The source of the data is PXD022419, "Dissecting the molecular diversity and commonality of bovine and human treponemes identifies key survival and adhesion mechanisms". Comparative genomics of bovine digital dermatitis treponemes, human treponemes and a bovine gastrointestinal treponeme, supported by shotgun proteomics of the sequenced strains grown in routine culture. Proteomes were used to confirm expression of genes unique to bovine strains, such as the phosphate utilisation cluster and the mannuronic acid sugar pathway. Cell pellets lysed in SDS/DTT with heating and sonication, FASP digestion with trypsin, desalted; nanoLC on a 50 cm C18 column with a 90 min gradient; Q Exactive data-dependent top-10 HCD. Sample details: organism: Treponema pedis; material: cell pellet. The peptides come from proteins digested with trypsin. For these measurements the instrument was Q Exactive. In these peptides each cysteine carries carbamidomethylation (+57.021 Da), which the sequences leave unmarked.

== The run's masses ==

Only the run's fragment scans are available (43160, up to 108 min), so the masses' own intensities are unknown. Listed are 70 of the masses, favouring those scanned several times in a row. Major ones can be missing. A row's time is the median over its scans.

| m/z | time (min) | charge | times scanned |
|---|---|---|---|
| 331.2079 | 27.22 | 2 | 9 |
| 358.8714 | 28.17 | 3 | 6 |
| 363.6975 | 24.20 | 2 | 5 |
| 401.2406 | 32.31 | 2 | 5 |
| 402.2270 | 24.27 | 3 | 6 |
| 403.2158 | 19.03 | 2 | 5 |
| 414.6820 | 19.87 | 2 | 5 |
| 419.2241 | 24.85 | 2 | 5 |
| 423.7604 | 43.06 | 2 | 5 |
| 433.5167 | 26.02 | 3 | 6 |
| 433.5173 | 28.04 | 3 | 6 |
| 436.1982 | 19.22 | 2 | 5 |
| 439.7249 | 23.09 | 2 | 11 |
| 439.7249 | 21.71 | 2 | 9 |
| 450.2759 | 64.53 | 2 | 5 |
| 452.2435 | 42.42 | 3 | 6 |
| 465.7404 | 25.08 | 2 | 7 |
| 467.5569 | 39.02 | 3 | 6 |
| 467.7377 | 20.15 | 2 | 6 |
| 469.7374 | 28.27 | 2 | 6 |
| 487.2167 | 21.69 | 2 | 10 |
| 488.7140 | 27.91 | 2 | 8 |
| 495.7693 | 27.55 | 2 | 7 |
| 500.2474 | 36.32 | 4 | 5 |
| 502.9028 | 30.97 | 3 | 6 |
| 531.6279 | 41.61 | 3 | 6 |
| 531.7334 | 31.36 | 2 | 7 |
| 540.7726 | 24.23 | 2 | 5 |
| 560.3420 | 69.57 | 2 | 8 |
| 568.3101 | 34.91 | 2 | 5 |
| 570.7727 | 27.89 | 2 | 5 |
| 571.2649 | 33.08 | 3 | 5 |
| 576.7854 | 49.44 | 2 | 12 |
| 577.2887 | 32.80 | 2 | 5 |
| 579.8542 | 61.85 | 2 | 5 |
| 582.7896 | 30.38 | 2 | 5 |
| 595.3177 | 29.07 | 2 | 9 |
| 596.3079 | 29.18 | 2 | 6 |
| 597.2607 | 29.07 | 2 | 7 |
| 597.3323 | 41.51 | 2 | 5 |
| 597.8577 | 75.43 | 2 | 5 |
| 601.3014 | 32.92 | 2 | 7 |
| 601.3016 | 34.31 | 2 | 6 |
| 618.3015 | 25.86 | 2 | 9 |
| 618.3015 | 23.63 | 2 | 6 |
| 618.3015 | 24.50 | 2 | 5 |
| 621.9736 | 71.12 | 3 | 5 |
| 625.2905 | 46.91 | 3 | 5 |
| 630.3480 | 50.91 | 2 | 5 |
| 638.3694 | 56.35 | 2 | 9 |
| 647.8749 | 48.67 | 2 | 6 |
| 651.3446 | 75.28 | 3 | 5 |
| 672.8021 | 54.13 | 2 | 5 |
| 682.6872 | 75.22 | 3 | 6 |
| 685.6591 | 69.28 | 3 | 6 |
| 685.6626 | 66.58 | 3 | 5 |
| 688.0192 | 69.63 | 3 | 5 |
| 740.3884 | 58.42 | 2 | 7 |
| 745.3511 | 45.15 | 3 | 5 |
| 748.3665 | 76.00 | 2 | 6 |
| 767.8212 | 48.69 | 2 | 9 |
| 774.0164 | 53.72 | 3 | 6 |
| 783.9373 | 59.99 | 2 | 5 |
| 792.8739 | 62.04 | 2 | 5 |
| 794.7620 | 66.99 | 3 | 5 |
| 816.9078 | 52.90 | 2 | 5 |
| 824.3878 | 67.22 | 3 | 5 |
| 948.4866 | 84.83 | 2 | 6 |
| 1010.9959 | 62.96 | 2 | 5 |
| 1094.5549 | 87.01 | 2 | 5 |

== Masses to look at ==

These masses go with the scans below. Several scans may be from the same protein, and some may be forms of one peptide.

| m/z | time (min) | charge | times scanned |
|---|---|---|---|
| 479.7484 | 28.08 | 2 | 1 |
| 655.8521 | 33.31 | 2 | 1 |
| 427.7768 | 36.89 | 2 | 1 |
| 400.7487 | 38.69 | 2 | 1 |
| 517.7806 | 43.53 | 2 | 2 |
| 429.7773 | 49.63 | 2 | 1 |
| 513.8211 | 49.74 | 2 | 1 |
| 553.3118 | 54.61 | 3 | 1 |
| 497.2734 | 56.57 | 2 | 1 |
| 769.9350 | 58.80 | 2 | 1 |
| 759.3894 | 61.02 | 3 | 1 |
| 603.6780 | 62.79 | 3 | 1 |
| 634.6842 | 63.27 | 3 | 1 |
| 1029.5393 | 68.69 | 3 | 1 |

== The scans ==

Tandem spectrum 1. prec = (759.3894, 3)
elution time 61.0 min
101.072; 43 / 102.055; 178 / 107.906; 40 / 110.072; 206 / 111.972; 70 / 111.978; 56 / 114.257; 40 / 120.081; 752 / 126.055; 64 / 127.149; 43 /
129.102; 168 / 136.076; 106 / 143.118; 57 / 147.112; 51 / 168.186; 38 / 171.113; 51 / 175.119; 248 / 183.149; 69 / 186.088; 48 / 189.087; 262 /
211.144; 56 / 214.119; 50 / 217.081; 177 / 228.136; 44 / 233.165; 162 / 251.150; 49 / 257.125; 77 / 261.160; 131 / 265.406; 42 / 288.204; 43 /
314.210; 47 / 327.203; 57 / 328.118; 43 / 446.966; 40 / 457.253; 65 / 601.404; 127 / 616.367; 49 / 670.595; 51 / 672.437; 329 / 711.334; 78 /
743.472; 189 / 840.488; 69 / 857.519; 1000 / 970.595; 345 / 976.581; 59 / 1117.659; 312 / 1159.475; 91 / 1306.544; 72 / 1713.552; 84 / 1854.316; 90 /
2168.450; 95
Labelled peaks: y1 +R 175.12, y2 +L 288.20, y5 +SLL 601.40, y6 +A 672.44, y7 +A 743.47, y8 +N 857.52, y9 +I 970.60, y10 +F 1117.66, b2 +SE 217.08, b10 1159.48, b11 +F 1306.54, y8-17 840.49, b3-18 328.12, a2 189.09, internal NA 186.09, internal FI-28 233.17, internal NAA 257.13, internal FI 261.16, imm Q 101.07, imm E 102.06, imm F 120.08
Rank 1: SEENKENQEAFINAASLLLR
Posterior probability: 0.90

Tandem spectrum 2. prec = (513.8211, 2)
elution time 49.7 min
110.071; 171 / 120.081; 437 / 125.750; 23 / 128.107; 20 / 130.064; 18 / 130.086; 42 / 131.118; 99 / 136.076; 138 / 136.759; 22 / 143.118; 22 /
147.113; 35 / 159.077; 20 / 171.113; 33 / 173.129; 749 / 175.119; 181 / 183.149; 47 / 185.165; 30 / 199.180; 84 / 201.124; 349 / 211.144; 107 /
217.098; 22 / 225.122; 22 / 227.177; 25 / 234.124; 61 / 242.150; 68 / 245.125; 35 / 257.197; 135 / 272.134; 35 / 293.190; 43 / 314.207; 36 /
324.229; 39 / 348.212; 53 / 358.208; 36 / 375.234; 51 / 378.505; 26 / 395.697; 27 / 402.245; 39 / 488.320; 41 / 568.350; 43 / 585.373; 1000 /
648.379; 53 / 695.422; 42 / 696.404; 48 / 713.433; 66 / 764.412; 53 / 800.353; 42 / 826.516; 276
Labelled peaks: y1 +R 175.12, y3 +LS 375.23, y4 +L 488.32, y5 +P 585.37, y5^2 293.19, y6 +Q 713.43, y7 +L 826.52, b2 +SI 201.12, b3 +L 314.21, y2-17 245.13, y3-17 358.21, y5-17 568.35, y6-18 695.42, y6-17 696.40, y6-18^2 348.21, a2 173.13, internal PL-28 183.15, internal IL-28 199.18, internal PL 211.14, internal IL 227.18, internal LQ 242.15, internal PLL 324.23
Rank 1: SILQPLLSR
Posterior probability: 0.99

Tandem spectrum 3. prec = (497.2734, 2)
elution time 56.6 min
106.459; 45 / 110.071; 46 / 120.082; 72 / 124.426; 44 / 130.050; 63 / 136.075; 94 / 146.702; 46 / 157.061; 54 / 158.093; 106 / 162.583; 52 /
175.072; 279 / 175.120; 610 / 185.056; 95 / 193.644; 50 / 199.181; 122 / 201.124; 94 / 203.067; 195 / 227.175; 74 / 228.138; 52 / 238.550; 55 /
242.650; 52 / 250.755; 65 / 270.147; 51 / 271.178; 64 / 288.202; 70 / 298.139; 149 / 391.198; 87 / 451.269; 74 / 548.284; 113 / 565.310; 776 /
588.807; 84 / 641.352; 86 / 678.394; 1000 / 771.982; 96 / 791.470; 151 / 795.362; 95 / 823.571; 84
Labelled peaks: y1 +R 175.12, y2 +L 288.20, y3 +Y 451.27, y4 +N 565.31, y5 +I 678.39, y6 +L 791.47, b2 +DS 203.07, y1-17 158.09, y2-17 271.18, y4-17 548.28, b2-18 185.06, b3-18 298.14, a2 175.07, internal LI-28 199.18, internal SL 201.12, internal LI 227.18, internal INY 391.20, imm Y 136.08
Rank 1: DSLINYLR
Posterior probability: 0.90
Next best: DSLLNYLR [0.05]

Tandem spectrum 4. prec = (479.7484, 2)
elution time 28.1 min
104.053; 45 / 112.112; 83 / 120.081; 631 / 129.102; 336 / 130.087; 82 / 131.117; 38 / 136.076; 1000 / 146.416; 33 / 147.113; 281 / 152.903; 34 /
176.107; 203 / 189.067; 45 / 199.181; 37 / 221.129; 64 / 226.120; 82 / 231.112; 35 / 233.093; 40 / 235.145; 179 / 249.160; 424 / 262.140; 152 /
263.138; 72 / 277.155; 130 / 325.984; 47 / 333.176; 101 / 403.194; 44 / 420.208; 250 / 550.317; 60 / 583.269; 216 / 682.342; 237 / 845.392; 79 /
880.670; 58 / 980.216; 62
Labelled peaks: y1 +K 147.11, y2 +D 262.14, y3 +A 333.18, y4 +S 420.21, y5 +Y 583.27, y6 +V 682.34, y7 +Y 845.39, b2 +IY 277.16, y1-18 129.10, y1-17 130.09, a2 249.16, internal YV-28 235.15, internal YV 263.14, imm Y 136.08
Rank 1: IYVYSADK
Posterior probability: 0.99

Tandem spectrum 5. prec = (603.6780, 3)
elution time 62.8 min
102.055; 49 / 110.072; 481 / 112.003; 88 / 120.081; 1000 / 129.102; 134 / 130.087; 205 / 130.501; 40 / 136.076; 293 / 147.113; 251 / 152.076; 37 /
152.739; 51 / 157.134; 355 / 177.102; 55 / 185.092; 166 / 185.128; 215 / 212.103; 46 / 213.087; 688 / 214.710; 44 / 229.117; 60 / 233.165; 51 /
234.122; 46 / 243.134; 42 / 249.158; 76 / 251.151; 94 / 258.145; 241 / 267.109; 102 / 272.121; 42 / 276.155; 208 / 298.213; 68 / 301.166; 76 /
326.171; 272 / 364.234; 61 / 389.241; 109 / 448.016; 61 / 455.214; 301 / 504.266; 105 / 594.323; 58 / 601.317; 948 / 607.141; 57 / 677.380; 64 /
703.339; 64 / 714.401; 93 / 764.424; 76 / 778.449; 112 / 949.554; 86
Labelled peaks: y1 +K 147.11, y2 +E 276.16, y3 +I 389.24, y4 +D 504.27, y5 +P 601.32, y5^2 301.17, y6 +L 714.40, b2 +AL 185.13, b3 +I 298.21, b7 778.45, y1-18 129.10, y1-17 130.09, y2-18 258.15, a2 157.13, internal PD-28 185.09, internal PD 213.09, internal DI 229.12, internal IE 243.13, internal LH 251.15, internal HE 267.11, internal LPD 326.17, internal ILH 364.23, internal PDIE 455.21, imm E 102.06, imm H 110.07, imm F 120.08
Rank 1: ALILHETLGFLPDIEK
Posterior probability: 0.99

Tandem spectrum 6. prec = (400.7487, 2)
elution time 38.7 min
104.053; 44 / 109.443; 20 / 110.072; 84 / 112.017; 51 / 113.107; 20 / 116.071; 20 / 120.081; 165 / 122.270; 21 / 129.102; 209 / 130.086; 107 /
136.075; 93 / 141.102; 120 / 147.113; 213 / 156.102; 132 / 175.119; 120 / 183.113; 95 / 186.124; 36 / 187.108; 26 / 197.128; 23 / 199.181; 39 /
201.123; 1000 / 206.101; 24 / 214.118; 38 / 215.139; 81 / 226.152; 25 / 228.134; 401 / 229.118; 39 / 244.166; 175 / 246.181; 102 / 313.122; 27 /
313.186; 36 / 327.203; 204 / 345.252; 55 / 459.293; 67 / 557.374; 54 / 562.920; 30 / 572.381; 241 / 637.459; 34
Labelled peaks: y1 +K 147.11, y2 +V 246.18, y3 +V 345.25, y4 +N 459.29, y5 +I 572.38, b2 +DI 229.12, y1-18 129.10, y1-17 130.09, a2 201.12, internal NV-28 186.12, internal NV 214.12, internal IN 228.13, internal NVV 313.19, internal INV 327.20
Rank 1: DIINVVK
Posterior probability: 0.90

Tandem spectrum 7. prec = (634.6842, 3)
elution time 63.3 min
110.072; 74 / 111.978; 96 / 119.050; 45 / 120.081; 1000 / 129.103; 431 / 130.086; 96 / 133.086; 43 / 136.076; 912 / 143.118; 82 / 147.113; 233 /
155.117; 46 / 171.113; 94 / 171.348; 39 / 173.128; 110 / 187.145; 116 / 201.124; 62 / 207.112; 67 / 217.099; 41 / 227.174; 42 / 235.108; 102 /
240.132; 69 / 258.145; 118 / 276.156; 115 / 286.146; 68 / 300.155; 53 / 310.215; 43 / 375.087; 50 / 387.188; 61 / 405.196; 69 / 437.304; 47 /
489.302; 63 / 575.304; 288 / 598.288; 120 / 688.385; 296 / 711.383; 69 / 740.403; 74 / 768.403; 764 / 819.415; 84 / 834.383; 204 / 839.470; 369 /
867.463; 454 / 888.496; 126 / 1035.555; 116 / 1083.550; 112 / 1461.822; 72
Labelled peaks: y1 +K 147.11, y2 +E 276.16, y3 +E 405.20, y5 +GL 575.30, y6 +L 688.39, y8 +SI 888.50, y9 +F 1035.56, b2 +ER 286.15, b6 598.29, b7 +L 711.38, b8 +G 768.40, b9 +V 867.46, y1-18 129.10, y1-17 130.09, y2-18 258.15, y3-18 387.19, b11-18 1083.55, a8 740.40, a9 839.47, internal LG-28 143.12, internal LG 171.11, internal SL-28 173.13, internal SL 201.12, internal FS-28 207.11, internal IL 227.17, internal FS 235.11, internal GLE 300.16, imm F 120.08
Rank 1: ERPAGSLGVFSILGLEEK
Posterior probability: 0.99

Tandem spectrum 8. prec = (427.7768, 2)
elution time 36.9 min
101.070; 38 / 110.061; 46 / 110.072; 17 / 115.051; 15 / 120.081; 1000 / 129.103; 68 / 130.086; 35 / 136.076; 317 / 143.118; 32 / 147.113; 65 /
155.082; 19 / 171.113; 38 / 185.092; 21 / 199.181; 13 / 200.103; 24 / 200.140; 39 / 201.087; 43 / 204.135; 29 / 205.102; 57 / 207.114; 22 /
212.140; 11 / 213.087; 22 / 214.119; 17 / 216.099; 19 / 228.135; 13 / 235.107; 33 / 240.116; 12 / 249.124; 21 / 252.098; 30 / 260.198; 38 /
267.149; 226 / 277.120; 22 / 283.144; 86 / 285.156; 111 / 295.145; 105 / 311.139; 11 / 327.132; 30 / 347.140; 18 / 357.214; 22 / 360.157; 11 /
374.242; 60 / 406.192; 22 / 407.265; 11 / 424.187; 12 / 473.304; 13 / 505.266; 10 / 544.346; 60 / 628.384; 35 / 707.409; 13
Labelled peaks: -
Rank 1: no reliable match

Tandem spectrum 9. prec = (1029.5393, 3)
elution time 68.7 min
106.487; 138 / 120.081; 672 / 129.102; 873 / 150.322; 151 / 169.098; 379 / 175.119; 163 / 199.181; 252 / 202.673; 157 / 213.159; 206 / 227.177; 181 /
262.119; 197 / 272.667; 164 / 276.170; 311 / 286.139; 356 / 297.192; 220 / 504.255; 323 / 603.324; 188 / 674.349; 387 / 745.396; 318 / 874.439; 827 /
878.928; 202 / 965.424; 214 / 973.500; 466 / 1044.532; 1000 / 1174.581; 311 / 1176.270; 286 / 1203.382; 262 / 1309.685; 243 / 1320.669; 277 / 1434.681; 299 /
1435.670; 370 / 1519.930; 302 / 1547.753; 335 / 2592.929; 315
Labelled peaks: y1 +R 175.12, y5 504.26, y6 +V 603.32, y7 +A 674.35, y8 +A 745.40, y9 +E 874.44, y10 +V 973.50, y11 +A 1044.53, y13 +FE 1320.67, y14 +N 1434.68, y15 +I 1547.75, b2 +FK 276.17, internal PA 169.10, internal LI-28 199.18, internal VI 213.16, internal LI 227.18, internal NF 262.12, internal KPA 297.19, imm F 120.08
Rank 1: FKPAVIDVQQDNALINFEAVEAAVQSGGR
Posterior probability: 0.90

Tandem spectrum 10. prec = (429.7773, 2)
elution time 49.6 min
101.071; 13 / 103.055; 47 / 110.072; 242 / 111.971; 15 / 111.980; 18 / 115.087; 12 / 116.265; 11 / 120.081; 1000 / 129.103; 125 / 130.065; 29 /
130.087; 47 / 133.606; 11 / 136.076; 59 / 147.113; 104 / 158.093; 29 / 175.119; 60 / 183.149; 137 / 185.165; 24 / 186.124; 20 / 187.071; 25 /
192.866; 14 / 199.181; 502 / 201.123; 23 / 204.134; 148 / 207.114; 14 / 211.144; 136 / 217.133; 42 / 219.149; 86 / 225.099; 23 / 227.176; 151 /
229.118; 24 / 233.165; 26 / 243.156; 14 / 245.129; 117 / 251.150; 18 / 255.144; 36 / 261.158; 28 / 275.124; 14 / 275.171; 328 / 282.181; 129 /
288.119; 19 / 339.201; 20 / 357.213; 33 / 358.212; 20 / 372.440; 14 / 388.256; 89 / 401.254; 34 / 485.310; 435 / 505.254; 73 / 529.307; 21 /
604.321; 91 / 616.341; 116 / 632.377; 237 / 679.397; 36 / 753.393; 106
Labelled peaks: y1 +K 147.11, y2 +G 204.13, y3 +A 275.17, y4 +L 388.26, y5 +P 485.31, y5^2 243.16, y6 +F 632.38, b2 +IL 227.18, y1-18 129.10, y1-17 130.09, y2-18 186.12, a2 199.18, internal PL-28 183.15, internal PL 211.14, internal FP-28 217.13, internal LF-28 233.17, internal FP 245.13, internal LF 261.16, internal PLA 282.18, internal PLAG 339.20, internal LFP 358.21, imm F 120.08
Rank 1: ILFPLAGK
Posterior probability: 0.99

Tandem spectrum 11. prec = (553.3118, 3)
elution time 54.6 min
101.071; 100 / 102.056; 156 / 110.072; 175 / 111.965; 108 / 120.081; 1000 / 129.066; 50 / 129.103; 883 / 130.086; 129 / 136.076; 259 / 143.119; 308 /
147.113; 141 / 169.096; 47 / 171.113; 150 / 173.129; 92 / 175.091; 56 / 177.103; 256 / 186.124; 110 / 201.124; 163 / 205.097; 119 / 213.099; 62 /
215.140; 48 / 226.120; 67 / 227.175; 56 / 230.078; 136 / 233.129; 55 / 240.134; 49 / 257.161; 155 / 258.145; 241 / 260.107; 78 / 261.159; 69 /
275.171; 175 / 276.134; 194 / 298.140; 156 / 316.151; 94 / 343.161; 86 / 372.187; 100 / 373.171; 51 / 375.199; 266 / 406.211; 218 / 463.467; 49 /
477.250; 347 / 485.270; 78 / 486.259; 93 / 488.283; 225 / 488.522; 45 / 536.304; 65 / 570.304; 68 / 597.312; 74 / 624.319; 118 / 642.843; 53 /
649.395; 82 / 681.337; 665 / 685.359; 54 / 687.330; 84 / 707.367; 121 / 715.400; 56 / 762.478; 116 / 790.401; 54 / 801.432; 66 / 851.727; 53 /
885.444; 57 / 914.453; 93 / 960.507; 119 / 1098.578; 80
Labelled peaks: y1 +K 147.11, y2 +N 261.16, y4 +GG 375.20, y5 +I 488.28, y7 +NI 715.40, y10 +SSA 960.51, b2 +AV 171.11, b4 +DS 373.17, b5 +L 486.26, y1-18 129.10, y1-17 130.09, a2 143.12, a3 258.15
Rank 1: AVDSLVISSANIIGGNK
Posterior probability: 0.98

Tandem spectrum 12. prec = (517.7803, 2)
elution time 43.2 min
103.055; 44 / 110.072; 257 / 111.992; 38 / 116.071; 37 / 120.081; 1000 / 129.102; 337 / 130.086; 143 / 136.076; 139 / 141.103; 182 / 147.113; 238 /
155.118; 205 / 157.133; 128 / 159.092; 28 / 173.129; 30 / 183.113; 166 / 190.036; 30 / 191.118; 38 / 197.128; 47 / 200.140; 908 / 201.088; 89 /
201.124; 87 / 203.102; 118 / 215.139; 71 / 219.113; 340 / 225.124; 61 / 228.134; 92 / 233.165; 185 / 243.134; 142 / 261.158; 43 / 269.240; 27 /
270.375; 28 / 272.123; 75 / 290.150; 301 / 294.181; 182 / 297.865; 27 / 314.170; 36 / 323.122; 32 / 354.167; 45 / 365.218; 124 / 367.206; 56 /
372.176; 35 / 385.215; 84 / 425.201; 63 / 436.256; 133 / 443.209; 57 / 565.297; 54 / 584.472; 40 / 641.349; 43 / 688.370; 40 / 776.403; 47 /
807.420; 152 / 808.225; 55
Labelled peaks: y1 +K 147.11, y2 +F 294.18, y3 +A 365.22, y4 +A 436.26, y5 +E 565.30, y7 +EI 807.42, b2 +NI 228.13, y1-18 129.10, y1-17 130.09, a2 200.14, internal AF-28 191.12, internal EA 201.09, internal IE-28 215.14, internal AF 219.11, internal IE-18 225.12, internal IE 243.13, internal EAA 272.12, internal AAF 290.15, internal IEA 314.17, internal EIE-18 354.17, internal EIE 372.18, imm F 120.08
Rank 1: NIEIEAAFK
Posterior probability: 0.99

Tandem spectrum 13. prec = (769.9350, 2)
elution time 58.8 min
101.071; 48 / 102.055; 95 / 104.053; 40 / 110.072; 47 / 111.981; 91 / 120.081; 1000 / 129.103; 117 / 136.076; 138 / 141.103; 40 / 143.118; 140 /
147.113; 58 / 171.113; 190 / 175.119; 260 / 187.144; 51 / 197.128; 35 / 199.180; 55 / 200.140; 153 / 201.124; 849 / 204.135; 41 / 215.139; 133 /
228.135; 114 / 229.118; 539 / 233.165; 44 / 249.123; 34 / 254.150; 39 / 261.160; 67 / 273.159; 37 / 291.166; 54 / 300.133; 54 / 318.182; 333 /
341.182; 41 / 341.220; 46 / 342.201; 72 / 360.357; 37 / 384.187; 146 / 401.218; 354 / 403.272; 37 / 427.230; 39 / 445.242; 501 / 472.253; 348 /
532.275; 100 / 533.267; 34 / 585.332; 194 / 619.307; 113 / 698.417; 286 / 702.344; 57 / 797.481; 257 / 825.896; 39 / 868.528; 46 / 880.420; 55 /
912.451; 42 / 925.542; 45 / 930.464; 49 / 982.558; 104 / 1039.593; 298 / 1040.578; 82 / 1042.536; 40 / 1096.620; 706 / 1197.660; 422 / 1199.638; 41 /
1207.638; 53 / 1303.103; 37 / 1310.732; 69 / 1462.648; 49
Labelled peaks: y1 +R 175.12, y3 +PE 401.22, y4 +A 472.25, y5 +L 585.33, y6 +L 698.42, y7 +V 797.48, y8 +A 868.53, y9 +G 925.54, y10 +G 982.56, y11 +G 1039.59, y12 +G 1096.62, y13 +T 1197.66, y14 +L 1310.73, b2 +DI 229.12, b3 +L 342.20, y3-17 384.19, a2 201.12, internal AV-28 143.12, internal AV 171.11, internal LT-28 187.14, internal LT-18 197.13, internal LT 215.14, internal GAV 228.14, internal GAVL 341.22, imm E 102.06
Rank 1: DILTGGGGAVLLAPER
Posterior probability: 0.99

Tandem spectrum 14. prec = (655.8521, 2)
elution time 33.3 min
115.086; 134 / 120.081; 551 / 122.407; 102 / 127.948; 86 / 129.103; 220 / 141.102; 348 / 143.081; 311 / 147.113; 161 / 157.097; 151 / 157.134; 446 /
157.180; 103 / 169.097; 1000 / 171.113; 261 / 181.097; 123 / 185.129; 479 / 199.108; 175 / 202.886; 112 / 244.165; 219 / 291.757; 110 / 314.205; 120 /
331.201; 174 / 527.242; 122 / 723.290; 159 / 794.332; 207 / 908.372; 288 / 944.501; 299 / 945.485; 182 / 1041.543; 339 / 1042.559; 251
Labelled peaks: y1 +K 147.11, y2 +P 244.17, y3 +S 331.20, y10 944.50, y11 +P 1041.54, b2 +AP 169.10, y1-18 129.10, a2 141.10, internal PSAAAE 527.24
Rank 1: APTPSAAAELASPK
Posterior probability: 0.90

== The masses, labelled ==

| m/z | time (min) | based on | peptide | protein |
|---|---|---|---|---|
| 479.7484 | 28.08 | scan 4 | IYVYSADK | murF |
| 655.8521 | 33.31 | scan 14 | APTPSAAAELASPK | xseA |
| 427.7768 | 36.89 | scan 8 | unassigned | - |
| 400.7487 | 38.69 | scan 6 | DIINVVK | xseA |
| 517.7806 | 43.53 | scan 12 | NIEIEAAFK | Aminotransferase (S5ZPH2) |
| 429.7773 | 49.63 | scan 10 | ILFPLAGK | murF |
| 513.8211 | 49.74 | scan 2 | SILQPLLSR | xseA |
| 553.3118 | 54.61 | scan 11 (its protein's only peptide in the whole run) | AVDSLVISSANIIGGNK | Na+/H+ antiporter (S6A4I3) (rests on one peptide) |
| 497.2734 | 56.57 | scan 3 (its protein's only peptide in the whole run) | DSLINYLR | Dihydropyrimidinase (A0AA87TE55) (rests on one peptide) |
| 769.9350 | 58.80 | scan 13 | DILTGGGGAVLLAPER | Aminotransferase (S5ZPH2) |
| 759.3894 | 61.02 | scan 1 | SEENKENQEAFINAASLLLR | Aminotransferase (S5ZPH2) |
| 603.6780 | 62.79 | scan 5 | ALILHETLGFLPDIEK | Aminotransferase (S5ZPH2) |
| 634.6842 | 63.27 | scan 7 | ERPAGSLGVFSILGLEEK | Aminotransferase (S5ZPH2) |
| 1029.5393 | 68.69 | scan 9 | FKPAVIDVQQDNALINFEAVEAAVQSGGR | Aminotransferase (S5ZPH2) |

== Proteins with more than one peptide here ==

- Scans 1, 5, 7, 9, 12 and 13: 6 peptides of Aminotransferase (TPE_2048, S5ZPH2, Treponema pedis). These scans cover residues 93-137, 159-192, 284-292 and 302-321 of its 347 residues.
- Scans 2, 6 and 14: 3 peptides of Exodeoxyribonuclease 7 large subunit (xseA, S5ZJL3, Treponema pedis). These scans cover residues 150-156, 248-261 and 305-313 of its 395 residues.
- Scans 4 and 10: 2 peptides of UDP-N-acetylmuramoyl-tripeptide--D-alanyl-D-alanine ligase (murF, S6A4N8, Treponema pedis). These scans cover residues 264-271 and 295-302 of its 479 residues.